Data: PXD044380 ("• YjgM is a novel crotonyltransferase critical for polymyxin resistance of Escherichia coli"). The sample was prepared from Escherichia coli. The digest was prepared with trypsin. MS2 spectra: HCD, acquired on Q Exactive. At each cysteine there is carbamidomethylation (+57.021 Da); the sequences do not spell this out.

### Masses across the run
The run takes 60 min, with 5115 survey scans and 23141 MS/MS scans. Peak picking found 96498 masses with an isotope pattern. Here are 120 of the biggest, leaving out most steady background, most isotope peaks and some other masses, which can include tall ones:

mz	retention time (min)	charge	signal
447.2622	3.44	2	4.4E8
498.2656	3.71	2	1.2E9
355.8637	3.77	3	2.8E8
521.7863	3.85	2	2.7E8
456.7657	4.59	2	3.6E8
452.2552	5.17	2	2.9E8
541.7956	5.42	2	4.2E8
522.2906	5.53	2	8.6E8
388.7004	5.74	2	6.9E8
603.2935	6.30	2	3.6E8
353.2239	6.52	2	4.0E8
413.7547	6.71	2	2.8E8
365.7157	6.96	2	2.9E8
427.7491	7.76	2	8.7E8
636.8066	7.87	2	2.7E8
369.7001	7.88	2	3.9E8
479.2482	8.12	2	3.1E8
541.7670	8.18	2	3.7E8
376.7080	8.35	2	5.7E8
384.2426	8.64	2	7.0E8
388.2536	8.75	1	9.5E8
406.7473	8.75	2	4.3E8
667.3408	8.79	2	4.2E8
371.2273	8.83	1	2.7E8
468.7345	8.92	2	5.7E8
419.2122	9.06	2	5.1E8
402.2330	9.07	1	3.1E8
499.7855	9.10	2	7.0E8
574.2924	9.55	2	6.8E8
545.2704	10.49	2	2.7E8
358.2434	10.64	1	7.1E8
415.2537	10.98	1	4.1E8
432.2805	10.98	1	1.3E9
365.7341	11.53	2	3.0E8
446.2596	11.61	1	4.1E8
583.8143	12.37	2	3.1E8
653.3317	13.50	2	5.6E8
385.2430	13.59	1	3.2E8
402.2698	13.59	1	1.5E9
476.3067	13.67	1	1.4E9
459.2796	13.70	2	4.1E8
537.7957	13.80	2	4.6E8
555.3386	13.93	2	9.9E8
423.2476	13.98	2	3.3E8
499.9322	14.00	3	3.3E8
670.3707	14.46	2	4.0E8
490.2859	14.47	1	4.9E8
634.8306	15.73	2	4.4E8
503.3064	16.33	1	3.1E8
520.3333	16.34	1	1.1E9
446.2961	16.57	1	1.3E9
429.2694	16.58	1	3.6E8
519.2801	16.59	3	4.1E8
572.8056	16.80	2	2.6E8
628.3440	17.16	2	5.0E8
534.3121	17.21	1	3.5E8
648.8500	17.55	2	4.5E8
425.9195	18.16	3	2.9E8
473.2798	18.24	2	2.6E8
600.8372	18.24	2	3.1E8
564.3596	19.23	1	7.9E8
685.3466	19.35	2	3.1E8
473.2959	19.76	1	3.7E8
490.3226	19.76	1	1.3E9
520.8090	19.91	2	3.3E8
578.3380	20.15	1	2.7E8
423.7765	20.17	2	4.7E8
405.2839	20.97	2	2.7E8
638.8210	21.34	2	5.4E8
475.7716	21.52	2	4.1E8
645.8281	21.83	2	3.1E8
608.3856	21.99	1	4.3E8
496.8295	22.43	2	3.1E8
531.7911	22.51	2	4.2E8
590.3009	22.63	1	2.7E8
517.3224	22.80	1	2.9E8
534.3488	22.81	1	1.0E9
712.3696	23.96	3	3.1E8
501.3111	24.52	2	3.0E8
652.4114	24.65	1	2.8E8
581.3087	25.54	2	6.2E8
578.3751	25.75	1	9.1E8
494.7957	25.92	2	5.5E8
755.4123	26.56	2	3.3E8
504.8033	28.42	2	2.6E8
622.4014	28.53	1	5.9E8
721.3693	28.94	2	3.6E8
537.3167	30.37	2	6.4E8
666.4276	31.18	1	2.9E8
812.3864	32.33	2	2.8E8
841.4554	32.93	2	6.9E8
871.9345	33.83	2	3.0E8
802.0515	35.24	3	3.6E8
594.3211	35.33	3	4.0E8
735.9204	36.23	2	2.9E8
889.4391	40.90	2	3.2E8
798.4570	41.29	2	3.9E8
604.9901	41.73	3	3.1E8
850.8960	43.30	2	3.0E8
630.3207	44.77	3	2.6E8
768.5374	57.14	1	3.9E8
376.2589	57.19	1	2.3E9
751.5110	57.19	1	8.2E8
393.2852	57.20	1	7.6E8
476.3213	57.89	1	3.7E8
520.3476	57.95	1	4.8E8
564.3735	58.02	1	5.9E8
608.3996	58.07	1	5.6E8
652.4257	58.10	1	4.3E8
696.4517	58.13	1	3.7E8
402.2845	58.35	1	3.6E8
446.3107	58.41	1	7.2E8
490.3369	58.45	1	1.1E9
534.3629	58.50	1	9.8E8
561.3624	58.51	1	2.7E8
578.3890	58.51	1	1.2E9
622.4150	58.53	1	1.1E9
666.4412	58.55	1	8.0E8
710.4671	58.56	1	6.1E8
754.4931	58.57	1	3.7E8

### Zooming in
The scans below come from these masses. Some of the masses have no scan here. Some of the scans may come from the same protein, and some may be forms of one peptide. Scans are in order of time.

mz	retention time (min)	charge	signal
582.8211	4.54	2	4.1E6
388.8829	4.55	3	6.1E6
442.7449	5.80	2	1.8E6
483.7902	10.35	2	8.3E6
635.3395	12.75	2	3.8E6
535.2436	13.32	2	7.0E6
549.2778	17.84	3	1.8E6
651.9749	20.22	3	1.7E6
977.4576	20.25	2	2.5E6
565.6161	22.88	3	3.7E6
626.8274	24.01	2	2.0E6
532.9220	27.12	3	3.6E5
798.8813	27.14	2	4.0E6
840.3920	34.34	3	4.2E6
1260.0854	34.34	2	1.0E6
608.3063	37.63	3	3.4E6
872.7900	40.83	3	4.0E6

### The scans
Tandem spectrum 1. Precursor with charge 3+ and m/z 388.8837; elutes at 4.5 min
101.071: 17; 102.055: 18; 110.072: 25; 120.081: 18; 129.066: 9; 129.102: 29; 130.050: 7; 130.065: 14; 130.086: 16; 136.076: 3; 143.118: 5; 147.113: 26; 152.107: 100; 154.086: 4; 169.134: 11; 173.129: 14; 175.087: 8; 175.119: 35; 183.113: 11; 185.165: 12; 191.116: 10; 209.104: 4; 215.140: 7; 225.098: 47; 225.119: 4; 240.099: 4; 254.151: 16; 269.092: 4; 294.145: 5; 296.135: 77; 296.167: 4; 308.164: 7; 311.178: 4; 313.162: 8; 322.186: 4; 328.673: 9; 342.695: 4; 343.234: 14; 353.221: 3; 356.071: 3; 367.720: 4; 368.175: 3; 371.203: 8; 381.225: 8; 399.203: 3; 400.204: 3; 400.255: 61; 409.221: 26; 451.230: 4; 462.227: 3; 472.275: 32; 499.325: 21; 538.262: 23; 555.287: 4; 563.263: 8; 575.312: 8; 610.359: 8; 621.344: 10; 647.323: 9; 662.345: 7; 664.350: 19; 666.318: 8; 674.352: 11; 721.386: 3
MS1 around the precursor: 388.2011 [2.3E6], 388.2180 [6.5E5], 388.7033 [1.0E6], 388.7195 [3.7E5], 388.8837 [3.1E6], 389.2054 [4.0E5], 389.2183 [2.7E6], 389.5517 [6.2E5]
Assignments: 101.071 (imm(Q)), 102.055 (imm(E)), 110.072 (imm(H)), 129.102 (y1-H2O), 130.086 (y1-NH3), 147.113 (y1), 225.098 (b2), 296.135 (b3), 322.186 (internal-HAI), 343.234 (y2), 353.221 (internal-VGK[Crotonyl]), 381.225 (a4), 400.255 (y3), 409.221 (b4), 451.230 (internal-HAIE), 499.325 (y4), 538.262 (b5), 610.359 (y5-NH3), 666.318 (b6)
Sequences that fit: {"SHAIEQVGK[Crotonyl]K": "99%"}
From: Ketol-acid reductoisomerase (NADP(+)) (ilvC, P58256)

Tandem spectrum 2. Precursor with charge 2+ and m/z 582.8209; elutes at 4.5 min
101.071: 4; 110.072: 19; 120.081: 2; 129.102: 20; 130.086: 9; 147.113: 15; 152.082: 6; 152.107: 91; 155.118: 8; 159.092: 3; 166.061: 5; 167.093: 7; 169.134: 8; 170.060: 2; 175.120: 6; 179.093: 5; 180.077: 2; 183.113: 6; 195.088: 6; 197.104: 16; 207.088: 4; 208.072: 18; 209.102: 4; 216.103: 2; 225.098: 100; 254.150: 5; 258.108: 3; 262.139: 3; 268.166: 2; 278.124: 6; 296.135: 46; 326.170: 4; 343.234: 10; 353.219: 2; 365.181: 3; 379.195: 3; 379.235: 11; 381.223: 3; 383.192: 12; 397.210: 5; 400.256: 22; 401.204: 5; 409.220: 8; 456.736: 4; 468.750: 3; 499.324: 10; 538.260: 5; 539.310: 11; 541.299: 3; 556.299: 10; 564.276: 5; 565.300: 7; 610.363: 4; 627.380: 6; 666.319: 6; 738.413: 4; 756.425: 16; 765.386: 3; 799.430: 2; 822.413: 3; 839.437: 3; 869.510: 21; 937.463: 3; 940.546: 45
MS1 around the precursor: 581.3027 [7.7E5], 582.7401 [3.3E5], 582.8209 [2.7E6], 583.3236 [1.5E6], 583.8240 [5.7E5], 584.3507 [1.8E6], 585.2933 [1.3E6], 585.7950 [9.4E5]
The same neutral mass as scan 1, in a different charge state and at about the same time. The peaks in common include scan 1's b3, b4, b5, b6, y1, y2, y3 and y4.
Assignments: 101.071 (imm(Q)), 110.072 (imm(H)), 129.102 (y1-H2O), 130.086 (y1-NH3), 147.113 (y1), 197.104 (a2), 207.088 (b2-H2O), 209.102 (internal-HA), 225.098 (b2), 254.150 (internal-GK[Crotonyl]), 258.108 (internal-EQ), 278.124 (b3-H2O), 296.135 (b3), 343.234 (y2), 353.219 (internal-VGK[Crotonyl]), 381.223 (a4), 400.256 (y3), 409.220 (b4), 499.324 (y4), 538.260 (b5), 539.310 (y9²⁺), 627.380 (y5), 666.319 (b6), 738.413 (y6-H2O), 756.425 (y6), 765.386 (b7), 822.413 (b8), 869.510 (y7), 940.546 (y8)
Sequences that fit: {"SHAIEQVGK[Crotonyl]K": "99%"}
From: Ketol-acid reductoisomerase (NADP(+)) (ilvC, P58256)

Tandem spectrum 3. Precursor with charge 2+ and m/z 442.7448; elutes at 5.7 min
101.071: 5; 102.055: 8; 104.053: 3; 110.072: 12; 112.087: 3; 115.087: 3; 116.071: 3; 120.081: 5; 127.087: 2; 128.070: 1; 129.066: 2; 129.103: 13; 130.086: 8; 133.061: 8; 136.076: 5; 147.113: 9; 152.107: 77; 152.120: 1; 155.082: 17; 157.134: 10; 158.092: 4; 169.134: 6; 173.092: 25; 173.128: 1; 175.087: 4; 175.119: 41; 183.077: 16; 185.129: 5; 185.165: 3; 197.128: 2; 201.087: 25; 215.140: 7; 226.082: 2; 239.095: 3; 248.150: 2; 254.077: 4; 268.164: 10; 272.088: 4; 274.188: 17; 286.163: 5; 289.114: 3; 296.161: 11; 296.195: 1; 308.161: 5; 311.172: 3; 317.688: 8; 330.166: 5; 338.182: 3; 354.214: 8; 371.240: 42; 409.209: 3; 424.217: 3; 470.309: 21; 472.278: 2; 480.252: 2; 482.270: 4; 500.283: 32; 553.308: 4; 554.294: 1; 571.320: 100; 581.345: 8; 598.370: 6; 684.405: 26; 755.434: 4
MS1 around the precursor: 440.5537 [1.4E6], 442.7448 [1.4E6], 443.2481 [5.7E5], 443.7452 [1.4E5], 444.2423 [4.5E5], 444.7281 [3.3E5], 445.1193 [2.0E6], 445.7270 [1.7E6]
Assignments: 102.055 (a1), 112.087 (imm(R-NH3)), 157.134 (internal-AI-CO), 158.092 (y1-NH3), 173.092 (a2), 175.119 (y1), 183.077 (b2-H2O), 185.129 (internal-AI), 201.087 (b2), 286.163 (y4²⁺), 296.161 (b3-H2O), 354.214 (y2-NH3), 371.240 (y2), 482.270 (y3-H2O), 500.283 (y3), 553.308 (y4-H2O), 554.294 (y4-NH3), 571.320 (y4), 684.405 (y5), 755.434 (y6)
Sequences that fit: {"EAIAEK[Crotonyl]R": "98%"}
From: Ketol-acid reductoisomerase (NADP(+)) (ilvC, P58256)

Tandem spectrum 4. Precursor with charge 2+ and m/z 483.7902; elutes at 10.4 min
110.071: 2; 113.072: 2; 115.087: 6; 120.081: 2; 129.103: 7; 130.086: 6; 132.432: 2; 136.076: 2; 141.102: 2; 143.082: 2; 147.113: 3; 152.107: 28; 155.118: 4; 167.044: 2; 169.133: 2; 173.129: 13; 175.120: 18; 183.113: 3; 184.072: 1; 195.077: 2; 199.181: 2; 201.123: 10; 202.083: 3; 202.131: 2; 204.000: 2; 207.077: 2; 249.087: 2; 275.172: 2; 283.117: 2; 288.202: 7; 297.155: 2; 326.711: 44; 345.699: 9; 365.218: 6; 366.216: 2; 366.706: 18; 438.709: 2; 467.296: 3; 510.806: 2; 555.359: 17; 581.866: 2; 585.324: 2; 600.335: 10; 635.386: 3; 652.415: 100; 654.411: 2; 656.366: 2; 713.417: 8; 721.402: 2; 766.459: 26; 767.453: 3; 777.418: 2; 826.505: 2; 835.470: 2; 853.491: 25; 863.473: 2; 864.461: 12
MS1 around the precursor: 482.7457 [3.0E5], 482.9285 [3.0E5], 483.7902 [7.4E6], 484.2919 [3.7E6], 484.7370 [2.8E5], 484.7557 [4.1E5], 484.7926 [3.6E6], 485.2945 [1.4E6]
Assignments: 173.129 (a2), 175.120 (y1), 183.113 (b2-H2O), 184.072 (internal-SN-H2O), 201.123 (b2), 202.083 (internal-SN), 288.202 (y2), 297.155 (b3-H2O), 326.711 (y5²⁺), 365.218 (internal-PAK[Crotonyl]), 467.296 (y3-NH3), 555.359 (y4), 635.386 (y5-NH3), 652.415 (y5), 766.459 (y6), 853.491 (y7)
Sequences that fit: {"LSNPAK[Crotonyl]LR": "99%"}
From: Ketol-acid reductoisomerase (NADP(+)) (ilvC, P58256)

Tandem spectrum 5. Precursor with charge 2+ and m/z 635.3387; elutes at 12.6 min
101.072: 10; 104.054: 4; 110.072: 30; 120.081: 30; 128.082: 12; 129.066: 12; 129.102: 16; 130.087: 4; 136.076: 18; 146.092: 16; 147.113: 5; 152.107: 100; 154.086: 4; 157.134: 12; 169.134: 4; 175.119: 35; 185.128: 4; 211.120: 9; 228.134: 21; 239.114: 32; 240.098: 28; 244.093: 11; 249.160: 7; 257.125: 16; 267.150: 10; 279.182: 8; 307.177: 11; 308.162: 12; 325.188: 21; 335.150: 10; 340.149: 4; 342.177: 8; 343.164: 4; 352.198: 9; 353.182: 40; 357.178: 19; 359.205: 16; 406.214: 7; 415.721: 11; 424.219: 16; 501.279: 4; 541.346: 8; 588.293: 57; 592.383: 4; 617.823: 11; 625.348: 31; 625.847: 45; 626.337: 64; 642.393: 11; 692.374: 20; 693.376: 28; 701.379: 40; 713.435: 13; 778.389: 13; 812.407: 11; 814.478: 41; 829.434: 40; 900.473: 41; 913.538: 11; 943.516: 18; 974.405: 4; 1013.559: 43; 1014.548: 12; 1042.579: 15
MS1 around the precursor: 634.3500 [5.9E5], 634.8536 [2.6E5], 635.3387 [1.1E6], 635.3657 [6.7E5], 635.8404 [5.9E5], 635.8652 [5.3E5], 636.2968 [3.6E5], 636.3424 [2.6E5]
Assignments: 101.072 (a1), 175.119 (y1), 239.114 (b2-H2O), 240.098 (b2-NH3), 257.125 (b2), 335.150 (y2), 352.198 (b3-H2O), 353.182 (b3-NH3), 424.219 (b4-NH3), 588.293 (y4), 626.337 (prec-H2O²⁺), 701.379 (y5), 812.407 (y6-NH3), 829.434 (y6), 900.473 (y7), 1013.559 (y8)
Sequences that fit: {"QQLAQLGK[Crotonyl]CR": "99%"}
From: Ketol-acid reductoisomerase (NADP(+)) (ilvC, P58256)

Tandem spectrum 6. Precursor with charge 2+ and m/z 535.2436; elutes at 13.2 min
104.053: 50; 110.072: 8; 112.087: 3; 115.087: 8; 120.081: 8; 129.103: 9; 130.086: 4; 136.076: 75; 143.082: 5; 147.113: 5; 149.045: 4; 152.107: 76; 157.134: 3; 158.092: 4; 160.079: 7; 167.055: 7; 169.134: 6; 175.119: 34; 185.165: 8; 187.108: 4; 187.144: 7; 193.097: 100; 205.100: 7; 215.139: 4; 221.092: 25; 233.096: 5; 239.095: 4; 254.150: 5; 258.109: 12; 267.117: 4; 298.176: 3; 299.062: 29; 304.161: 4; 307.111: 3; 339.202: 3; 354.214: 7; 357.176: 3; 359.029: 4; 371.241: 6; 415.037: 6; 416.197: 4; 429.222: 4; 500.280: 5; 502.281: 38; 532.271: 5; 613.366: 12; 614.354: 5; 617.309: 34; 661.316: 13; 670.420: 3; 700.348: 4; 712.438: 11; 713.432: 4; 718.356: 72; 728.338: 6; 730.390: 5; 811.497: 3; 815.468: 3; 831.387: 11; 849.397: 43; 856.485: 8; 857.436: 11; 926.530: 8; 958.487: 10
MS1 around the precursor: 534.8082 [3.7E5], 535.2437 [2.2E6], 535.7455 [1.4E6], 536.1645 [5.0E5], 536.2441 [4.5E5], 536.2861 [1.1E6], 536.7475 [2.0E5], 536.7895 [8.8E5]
Assignments: 104.053 (imm(M)), 112.087 (imm(R-NH3)), 136.076 (imm(Y)), 158.092 (y1-NH3), 175.119 (y1), 193.097 (a2), 205.100 (internal-MT-CO), 221.092 (b2), 233.096 (internal-MT), 354.214 (y2-NH3), 371.241 (y2), 416.197 (y6-H2O²⁺), 502.281 (y3), 617.309 (y4), 700.348 (y5-H2O), 718.356 (y5), 831.387 (y6-H2O), 849.397 (y6)
Sequences that fit: {"GYMTDMK[Crotonyl]R": "99%"}
From: Ketol-acid reductoisomerase (NADP(+)) (ilvC, P58256)

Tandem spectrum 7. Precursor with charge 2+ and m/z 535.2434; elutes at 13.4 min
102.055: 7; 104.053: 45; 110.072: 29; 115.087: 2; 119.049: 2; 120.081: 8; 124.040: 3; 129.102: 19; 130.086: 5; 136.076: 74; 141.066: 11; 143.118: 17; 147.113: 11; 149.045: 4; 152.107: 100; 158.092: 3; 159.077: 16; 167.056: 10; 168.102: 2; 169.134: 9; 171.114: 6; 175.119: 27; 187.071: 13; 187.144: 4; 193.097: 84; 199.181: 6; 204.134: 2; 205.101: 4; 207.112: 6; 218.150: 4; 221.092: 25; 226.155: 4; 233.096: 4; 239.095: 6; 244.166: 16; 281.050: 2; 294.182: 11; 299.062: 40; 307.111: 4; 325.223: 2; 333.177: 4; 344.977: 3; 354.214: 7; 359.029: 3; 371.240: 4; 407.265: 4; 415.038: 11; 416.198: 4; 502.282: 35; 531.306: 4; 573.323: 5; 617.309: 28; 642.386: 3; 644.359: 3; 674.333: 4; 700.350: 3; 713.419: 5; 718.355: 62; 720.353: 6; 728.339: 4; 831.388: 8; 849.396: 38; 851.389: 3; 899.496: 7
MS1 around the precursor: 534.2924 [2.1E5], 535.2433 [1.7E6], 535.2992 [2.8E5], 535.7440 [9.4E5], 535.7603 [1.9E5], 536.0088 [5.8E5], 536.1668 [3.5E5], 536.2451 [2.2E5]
Same precursor as scan 6 and at about the same time. Shared peaks include that scan's b2, y1, y2, y3, y4, y5 and y6.
Assignments: 104.053 (imm(M)), 136.076 (imm(Y)), 158.092 (y1-NH3), 175.119 (y1), 193.097 (a2), 205.101 (internal-MT-CO), 221.092 (b2), 233.096 (internal-MT), 354.214 (y2-NH3), 371.240 (y2), 416.198 (y6-H2O²⁺), 502.282 (y3), 617.309 (y4), 700.350 (y5-H2O), 718.355 (y5), 831.388 (y6-H2O), 849.396 (y6)
Sequences that fit: {"GYMTDMK[Crotonyl]R": "99%"}
From: Ketol-acid reductoisomerase (NADP(+)) (ilvC, P58256)

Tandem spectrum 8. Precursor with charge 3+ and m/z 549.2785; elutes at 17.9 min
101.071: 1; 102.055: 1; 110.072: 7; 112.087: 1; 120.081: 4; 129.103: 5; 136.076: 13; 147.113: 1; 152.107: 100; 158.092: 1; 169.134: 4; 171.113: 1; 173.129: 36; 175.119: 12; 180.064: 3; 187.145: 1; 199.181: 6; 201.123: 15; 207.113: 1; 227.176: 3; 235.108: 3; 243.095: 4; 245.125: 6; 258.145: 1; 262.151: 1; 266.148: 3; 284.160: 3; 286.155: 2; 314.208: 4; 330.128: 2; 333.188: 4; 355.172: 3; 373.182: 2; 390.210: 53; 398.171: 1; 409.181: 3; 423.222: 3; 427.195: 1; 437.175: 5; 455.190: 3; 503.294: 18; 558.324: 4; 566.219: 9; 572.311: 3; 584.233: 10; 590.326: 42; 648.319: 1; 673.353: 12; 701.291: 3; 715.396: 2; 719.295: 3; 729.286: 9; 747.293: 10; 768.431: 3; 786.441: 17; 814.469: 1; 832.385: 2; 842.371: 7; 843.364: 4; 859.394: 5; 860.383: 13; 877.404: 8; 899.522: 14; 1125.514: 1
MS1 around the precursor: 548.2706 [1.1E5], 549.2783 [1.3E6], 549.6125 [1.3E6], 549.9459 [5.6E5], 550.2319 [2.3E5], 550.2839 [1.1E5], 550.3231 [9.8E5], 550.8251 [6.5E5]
Assignments: 102.055 (a1), 110.072 (imm(H)), 112.087 (imm(R-NH3)), 136.076 (imm(Y)), 158.092 (y1-NH3), 171.113 (internal-LG), 173.129 (internal-SL-CO), 175.119 (y1), 201.123 (internal-SL), 245.125 (y2-NH3), 258.145 (internal-SLG), 262.151 (y2), 266.148 (internal-K[Crotonyl]S-H2O), 284.160 (internal-K[Crotonyl]S), 333.188 (y3), 373.182 (y4-NH3), 390.210 (y4), 427.195 (a4), 437.175 (b4-H2O), 455.190 (b4), 503.294 (y5), 566.219 (b5-H2O), 572.311 (y6-H2O), 584.233 (b5), 590.326 (y6), 648.319 (b11-H2O²⁺), 719.295 (a6), 729.286 (b6-H2O), 747.293 (b6), 768.431 (y7-H2O), 786.441 (y7), 832.385 (a7), 842.371 (b7-H2O), 860.383 (b7), 899.522 (y8), 1125.514 (b9-H2O)
Sequences that fit: {"ESTHEYLK[Crotonyl]SLGASR": "99%"}
From: Probable acrylyl-CoA reductase AcuI (acuI, P26646)

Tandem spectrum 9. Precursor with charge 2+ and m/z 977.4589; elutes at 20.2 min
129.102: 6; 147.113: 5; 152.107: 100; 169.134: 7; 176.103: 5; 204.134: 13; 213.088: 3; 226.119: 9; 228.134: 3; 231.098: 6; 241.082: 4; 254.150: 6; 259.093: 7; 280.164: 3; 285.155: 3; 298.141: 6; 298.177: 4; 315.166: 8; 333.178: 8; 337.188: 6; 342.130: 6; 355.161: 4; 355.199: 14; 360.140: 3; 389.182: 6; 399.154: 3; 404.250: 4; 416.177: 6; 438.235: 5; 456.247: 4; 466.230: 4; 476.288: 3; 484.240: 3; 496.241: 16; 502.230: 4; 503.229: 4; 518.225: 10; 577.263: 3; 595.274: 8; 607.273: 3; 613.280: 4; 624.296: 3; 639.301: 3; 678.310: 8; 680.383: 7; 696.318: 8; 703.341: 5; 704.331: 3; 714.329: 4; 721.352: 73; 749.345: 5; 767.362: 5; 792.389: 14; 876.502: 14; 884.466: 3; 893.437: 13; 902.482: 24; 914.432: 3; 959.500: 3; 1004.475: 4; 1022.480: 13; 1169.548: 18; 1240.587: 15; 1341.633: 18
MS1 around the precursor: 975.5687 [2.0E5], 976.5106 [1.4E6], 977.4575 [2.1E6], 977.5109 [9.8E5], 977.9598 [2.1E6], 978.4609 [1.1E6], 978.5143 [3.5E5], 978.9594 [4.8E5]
Assignments: 129.102 (y1-H2O), 147.113 (y1), 204.134 (y2), 226.119 (internal-PQ), 231.098 (a2), 241.082 (b2-H2O), 254.150 (internal-GK[Crotonyl]), 259.093 (b2), 280.164 (internal-K[Crotonyl]T-H2O), 298.177 (internal-K[Crotonyl]T), 315.166 (y3-H2O), 333.178 (y3), 337.188 (internal-TGK[Crotonyl]-H2O), 342.130 (b3-H2O), 355.199 (internal-TGK[Crotonyl]), 360.140 (b3), 389.182 (internal-PQY), 399.154 (b4-H2O), 456.247 (internal-TGK[Crotonyl]T), 484.240 (internal-ETGK[Crotonyl]), 496.241 (y4), 503.229 (y9-NH3²⁺), 518.225 (internal-PQYE), 595.274 (b5-H2O), 607.273 (y5-NH3), 613.280 (b5), 624.296 (y5), 696.318 (b6-H2O), 703.341 (y6-H2O), 704.331 (y6-NH3), 714.329 (b6), 721.352 (y6), 767.362 (b7-H2O), 792.389 (y7), 893.437 (y8), 914.432 (b8-H2O), 1004.475 (y9-H2O), 1022.480 (y9), 1169.548 (y10), 1240.587 (y11), 1341.633 (y12)
Sequences that fit: {"EETGK[Crotonyl]TAFETAPQYEGK": "99%"}
From: Ketol-acid reductoisomerase (NADP(+)) (ilvC, P58256)

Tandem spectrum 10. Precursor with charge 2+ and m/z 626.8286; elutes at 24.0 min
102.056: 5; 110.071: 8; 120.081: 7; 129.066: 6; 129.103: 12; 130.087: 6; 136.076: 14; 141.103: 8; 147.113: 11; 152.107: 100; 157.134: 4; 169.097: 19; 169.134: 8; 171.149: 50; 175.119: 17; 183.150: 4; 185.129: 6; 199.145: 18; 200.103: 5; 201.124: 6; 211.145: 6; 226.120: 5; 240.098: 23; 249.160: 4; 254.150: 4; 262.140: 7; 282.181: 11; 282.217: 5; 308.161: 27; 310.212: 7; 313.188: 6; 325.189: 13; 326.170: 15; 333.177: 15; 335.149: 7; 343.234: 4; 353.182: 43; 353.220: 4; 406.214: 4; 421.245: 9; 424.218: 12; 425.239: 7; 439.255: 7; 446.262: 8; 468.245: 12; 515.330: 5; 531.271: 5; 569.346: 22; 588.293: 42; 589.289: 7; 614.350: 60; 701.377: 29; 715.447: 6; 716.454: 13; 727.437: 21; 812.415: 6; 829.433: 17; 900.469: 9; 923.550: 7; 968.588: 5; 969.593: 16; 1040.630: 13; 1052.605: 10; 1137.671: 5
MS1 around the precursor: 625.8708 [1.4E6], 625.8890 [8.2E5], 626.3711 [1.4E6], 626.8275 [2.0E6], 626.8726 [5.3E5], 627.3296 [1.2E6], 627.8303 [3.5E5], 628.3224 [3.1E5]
Compared with scan 5, this peptide measures about 17.02 Da lighter. The peaks in common include that scan's y1, y2, y4, y5, y6 and y7. Shifted by that mass: that scan's b2 to 240.098.
Assignments: 175.119 (y1), 240.098 (b2), 313.188 (internal-QLA), 325.189 (a3), 335.149 (y2), 353.182 (b3), 424.218 (b4), 531.271 (y3), 588.293 (y4), 701.377 (y5), 812.415 (y6-NH3), 829.433 (y6), 900.469 (y7)
Sequences that fit: {"[Gln->pyro-Glu]-QQLAQLGK[Crotonyl]CR": "99%"}
From: Ketol-acid reductoisomerase (NADP(+)) (ilvC, P58256)

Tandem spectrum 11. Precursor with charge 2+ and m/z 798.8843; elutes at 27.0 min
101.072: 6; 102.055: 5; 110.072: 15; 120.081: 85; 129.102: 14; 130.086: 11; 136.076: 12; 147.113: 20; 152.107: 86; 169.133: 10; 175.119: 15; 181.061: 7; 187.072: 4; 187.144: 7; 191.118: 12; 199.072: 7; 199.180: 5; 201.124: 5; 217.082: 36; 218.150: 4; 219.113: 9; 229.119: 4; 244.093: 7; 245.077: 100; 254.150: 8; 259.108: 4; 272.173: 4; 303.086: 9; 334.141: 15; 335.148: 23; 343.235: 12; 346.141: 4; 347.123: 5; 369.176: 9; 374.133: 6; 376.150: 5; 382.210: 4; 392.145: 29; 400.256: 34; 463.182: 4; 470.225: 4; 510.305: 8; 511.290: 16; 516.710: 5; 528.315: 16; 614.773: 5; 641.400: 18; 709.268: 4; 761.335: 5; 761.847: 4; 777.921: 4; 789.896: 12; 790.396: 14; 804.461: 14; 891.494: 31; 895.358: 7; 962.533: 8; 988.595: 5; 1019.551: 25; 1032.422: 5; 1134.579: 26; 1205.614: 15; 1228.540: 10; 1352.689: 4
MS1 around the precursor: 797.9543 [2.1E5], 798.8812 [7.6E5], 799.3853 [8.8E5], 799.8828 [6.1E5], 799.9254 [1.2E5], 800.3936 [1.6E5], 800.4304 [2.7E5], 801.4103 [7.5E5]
Assignments: 101.072 (imm(Q)), 102.055 (imm(E)), 120.081 (imm(F)), 129.102 (y1-H2O), 130.086 (y1-NH3), 136.076 (imm(Y)), 147.113 (y1), 187.072 (internal-AD), 191.118 (internal-FA-CO), 217.082 (a2), 219.113 (internal-FA), 244.093 (internal-ADG), 245.077 (b2), 254.150 (internal-GK[Crotonyl]), 334.141 (internal-FAD), 343.235 (y2), 374.133 (b3-H2O), 382.210 (internal-QGK[Crotonyl]), 392.145 (b3), 400.256 (y3), 463.182 (b4), 510.305 (y4-H2O), 511.290 (y4-NH3), 528.315 (y4), 641.400 (y5), 804.461 (y6), 891.494 (y7), 962.533 (y8), 1019.551 (y9), 1134.579 (y10), 1205.614 (y11), 1352.689 (y12)
Sequences that fit: {"DEFADGASYLQGK[Crotonyl]K": "99%"}
From: Ketol-acid reductoisomerase (NADP(+)) (ilvC, P58256)

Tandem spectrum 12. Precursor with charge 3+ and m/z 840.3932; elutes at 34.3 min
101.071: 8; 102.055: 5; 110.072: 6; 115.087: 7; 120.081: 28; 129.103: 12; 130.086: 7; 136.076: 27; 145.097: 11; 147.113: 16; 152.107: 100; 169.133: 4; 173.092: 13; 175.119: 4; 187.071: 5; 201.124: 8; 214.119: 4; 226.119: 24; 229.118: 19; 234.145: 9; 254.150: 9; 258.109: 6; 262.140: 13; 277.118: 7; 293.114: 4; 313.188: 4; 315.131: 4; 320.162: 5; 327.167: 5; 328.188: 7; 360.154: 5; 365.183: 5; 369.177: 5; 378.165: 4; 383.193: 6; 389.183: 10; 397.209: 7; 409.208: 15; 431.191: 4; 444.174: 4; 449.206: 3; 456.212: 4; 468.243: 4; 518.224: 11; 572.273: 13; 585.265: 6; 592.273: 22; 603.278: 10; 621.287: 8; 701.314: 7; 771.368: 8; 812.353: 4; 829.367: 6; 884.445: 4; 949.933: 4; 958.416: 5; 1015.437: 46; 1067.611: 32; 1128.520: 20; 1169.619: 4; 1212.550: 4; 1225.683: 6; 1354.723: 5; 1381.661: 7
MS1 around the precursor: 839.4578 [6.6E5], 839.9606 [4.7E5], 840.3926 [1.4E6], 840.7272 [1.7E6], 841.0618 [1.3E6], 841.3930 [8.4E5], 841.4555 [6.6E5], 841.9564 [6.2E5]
Assignments: 101.071 (imm(Q)), 102.055 (imm(E)), 120.081 (imm(F)), 129.103 (y1-H2O), 130.086 (y1-NH3), 136.076 (imm(Y)), 145.097 (a2), 147.113 (y1), 173.092 (b2), 262.140 (y2), 315.131 (internal-GEQ), 320.162 (b3), 360.154 (internal-FET-H2O), 365.183 (internal-EGK[Crotonyl]-H2O), 378.165 (internal-FET), 383.193 (internal-EGK[Crotonyl]), 389.183 (internal-PQY), 409.208 (y3), 431.191 (b4-H2O), 444.174 (internal-GEQE), 449.206 (b4), 518.224 (internal-PQYE), 572.273 (y4), 603.278 (b6-H2O), 621.287 (b6), 701.314 (y5), 771.368 (internal-PQYEGK[Crotonyl]), 812.353 (y6-NH3), 829.367 (y6), 958.416 (y7), 1015.437 (y8), 1128.520 (y9), 1381.661 (y11)
Sequences that fit: {"TAFETAPQYEGK[Crotonyl]IGEQEYFDK": "99%"}
From: Ketol-acid reductoisomerase (NADP(+)) (ilvC, P58256)

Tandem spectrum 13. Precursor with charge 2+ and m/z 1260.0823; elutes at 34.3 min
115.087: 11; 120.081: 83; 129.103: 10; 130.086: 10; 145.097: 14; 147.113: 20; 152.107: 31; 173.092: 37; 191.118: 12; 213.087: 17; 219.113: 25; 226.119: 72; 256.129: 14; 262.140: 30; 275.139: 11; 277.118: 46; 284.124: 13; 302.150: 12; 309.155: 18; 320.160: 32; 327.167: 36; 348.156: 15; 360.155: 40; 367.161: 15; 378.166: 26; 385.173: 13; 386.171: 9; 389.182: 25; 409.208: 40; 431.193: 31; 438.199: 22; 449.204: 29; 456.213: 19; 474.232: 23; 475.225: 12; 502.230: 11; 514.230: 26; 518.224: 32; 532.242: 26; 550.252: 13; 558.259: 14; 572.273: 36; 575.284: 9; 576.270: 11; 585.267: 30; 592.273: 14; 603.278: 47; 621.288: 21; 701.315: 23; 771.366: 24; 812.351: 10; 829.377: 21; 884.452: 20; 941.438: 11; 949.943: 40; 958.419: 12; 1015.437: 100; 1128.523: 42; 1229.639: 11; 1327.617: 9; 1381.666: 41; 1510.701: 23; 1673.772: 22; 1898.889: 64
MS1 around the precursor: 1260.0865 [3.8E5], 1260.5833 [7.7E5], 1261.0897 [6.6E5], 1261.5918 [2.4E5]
The same neutral mass as scan 12, in a different charge state and at about the same time. The peaks in common include scan 12's y3, y4, y5, y6, y7, y8, y9 and y11.
Assignments: 120.081 (imm(F)), 129.103 (y1-H2O), 130.086 (y1-NH3), 145.097 (a2), 147.113 (y1), 173.092 (b2), 191.118 (internal-AF-CO), 219.113 (internal-AF), 226.119 (internal-PQ), 262.140 (y2), 277.118 (internal-FE), 302.150 (b3-H2O), 320.160 (b3), 348.156 (internal-AFE), 360.155 (internal-FET-H2O), 378.166 (internal-FET), 389.182 (internal-PQY), 409.208 (y3), 431.193 (b4-H2O), 449.204 (b4), 518.224 (internal-PQYE), 532.242 (b5-H2O), 550.252 (b5), 572.273 (y4), 603.278 (b6-H2O), 621.288 (b6), 701.315 (y5), 771.366 (internal-PQYEGK[Crotonyl]), 812.351 (y6-NH3), 829.377 (y6), 941.438 (y15-NH3²⁺), 949.943 (y15²⁺), 958.419 (y7), 1015.437 (y8), 1128.523 (y9), 1381.666 (y11), 1510.701 (y12), 1673.772 (y13), 1898.889 (y15)
Sequences that fit: {"TAFETAPQYEGK[Crotonyl]IGEQEYFDK": "99%"}
From: Ketol-acid reductoisomerase (NADP(+)) (ilvC, P58256)

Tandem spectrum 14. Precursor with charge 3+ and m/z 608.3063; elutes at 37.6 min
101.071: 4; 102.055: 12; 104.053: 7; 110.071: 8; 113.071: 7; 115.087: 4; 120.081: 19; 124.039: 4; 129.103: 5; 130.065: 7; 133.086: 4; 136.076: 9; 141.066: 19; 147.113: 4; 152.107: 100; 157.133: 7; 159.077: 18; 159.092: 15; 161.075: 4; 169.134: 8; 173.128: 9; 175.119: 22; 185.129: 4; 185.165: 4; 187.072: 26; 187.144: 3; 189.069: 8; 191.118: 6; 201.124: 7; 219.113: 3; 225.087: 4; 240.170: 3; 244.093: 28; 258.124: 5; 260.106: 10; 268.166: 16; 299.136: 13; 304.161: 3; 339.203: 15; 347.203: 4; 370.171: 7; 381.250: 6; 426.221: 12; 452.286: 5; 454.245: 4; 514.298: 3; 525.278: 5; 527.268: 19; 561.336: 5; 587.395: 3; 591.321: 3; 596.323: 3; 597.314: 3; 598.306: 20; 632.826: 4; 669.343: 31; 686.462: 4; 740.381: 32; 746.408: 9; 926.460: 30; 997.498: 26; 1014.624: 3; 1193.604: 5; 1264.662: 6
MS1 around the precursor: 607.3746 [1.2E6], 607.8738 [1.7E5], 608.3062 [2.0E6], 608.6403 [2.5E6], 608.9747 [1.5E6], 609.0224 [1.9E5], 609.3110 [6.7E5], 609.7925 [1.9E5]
Assignments: 102.055 (imm(E)), 104.053 (imm(M)), 110.071 (imm(H)), 157.133 (internal-AI-CO), 159.077 (a2), 159.092 (imm(W)), 161.075 (internal-GM-CO), 175.119 (y1), 185.129 (internal-AI), 187.072 (b2), 189.069 (internal-GM), 240.170 (internal-AK[Crotonyl]-CO), 244.093 (b3), 258.124 (internal-AW), 260.106 (internal-GMA), 268.166 (internal-AK[Crotonyl]), 339.203 (internal-AK[Crotonyl]A), 381.250 (internal-IAK[Crotonyl]), 426.221 (y4), 452.286 (internal-AIAK[Crotonyl]), 454.245 (internal-K[Crotonyl]AW), 527.268 (y5), 597.314 (y11²⁺), 598.306 (y6), 632.826 (y12²⁺), 669.343 (y7), 740.381 (y8), 926.460 (y9), 997.498 (y10), 1264.662 (y12)
Sequences that fit: {"GEGMAIAK[Crotonyl]AWAAATGGHR": "99%"}
From: Ketol-acid reductoisomerase (NADP(+)) (ilvC, P58256)

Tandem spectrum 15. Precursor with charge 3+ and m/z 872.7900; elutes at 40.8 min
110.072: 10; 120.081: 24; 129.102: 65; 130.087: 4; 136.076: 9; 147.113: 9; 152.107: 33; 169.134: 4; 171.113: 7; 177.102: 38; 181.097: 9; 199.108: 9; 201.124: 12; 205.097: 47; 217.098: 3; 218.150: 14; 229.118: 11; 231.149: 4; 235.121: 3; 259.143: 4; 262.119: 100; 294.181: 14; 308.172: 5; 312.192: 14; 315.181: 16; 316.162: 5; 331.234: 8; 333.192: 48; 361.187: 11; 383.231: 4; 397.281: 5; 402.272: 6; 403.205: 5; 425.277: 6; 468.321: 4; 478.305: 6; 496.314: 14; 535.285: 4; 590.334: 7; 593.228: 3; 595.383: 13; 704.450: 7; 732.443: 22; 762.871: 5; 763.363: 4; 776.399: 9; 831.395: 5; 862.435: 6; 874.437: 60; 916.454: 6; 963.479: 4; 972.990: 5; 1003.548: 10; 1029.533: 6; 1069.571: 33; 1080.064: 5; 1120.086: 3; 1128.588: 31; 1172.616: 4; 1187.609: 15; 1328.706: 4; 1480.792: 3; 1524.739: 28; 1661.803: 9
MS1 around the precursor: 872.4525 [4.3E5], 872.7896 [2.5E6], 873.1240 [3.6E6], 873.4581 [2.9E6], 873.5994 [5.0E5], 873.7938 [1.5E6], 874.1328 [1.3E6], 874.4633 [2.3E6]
Assignments: 110.072 (imm(H)), 120.081 (imm(F)), 129.102 (y1-H2O), 130.087 (y1-NH3), 147.113 (y1), 171.113 (internal-AV), 177.102 (a2), 181.097 (internal-PT-H2O), 199.108 (internal-PT), 201.124 (y2-NH3), 205.097 (b2), 218.150 (y2), 235.121 (internal-HP), 262.119 (b3), 294.181 (internal-PK[Crotonyl]), 308.172 (internal-AVH), 312.192 (internal-PTL), 331.234 (y3), 333.192 (a4), 361.187 (b4), 397.281 (internal-LIAV), 402.272 (y4), 425.277 (internal-PTLI), 496.314 (internal-PTLIA), 535.285 (y10²⁺), 590.334 (y6), 595.383 (internal-PTLIAV), 762.871 (y14²⁺), 776.399 (y8), 831.395 (y15²⁺), 916.454 (y17²⁺), 972.990 (y18²⁺), 1029.533 (y19²⁺), 1069.571 (y10), 1080.064 (y20²⁺), 1120.086 (y21-NH3²⁺), 1128.588 (y21²⁺), 1524.739 (y14), 1661.803 (y15)
Sequences that fit: {"GFGVPTLIAVHPENDPK[Crotonyl]GEGMAIAK": "99%"}
From: Ketol-acid reductoisomerase (NADP(+)) (ilvC, P58256)

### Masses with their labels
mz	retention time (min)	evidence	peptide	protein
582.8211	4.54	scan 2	SHAIEQVGK[Crotonyl]K	ilvC
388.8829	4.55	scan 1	SHAIEQVGK[Crotonyl]K	ilvC
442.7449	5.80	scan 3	EAIAEK[Crotonyl]R	ilvC
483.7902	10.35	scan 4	LSNPAK[Crotonyl]LR	ilvC
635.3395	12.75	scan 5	QQLAQLGK[Crotonyl]CR	ilvC
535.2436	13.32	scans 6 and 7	GYMTDMK[Crotonyl]R	ilvC
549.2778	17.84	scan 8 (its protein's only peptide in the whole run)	ESTHEYLK[Crotonyl]SLGASR	acuI (rests on one peptide)
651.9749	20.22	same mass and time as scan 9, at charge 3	EETGK[Crotonyl]TAFETAPQYEGK	ilvC
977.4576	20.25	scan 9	EETGK[Crotonyl]TAFETAPQYEGK	ilvC
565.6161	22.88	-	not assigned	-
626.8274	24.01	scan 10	[Gln->pyro-Glu]-QQLAQLGK[Crotonyl]CR	ilvC
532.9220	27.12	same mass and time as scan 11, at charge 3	DEFADGASYLQGK[Crotonyl]K	ilvC
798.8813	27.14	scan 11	DEFADGASYLQGK[Crotonyl]K	ilvC
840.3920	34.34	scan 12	TAFETAPQYEGK[Crotonyl]IGEQEYFDK	ilvC
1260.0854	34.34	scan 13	TAFETAPQYEGK[Crotonyl]IGEQEYFDK	ilvC
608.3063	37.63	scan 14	GEGMAIAK[Crotonyl]AWAAATGGHR	ilvC
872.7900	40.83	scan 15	GFGVPTLIAVHPENDPK[Crotonyl]GEGMAIAK	ilvC

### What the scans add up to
- Scans 1, 2, 3, 4, 5, 6, 7, 9, 10, 11, 12, 13, 14 and 15: 10 peptides of Ketol-acid reductoisomerase (NADP(+)) (ilvC, P58256). These scans cover residues 12-21, 26-39, 70-76, 168-202, 277-284, 332-357, 467-476 and 479-486 of its 491 residues.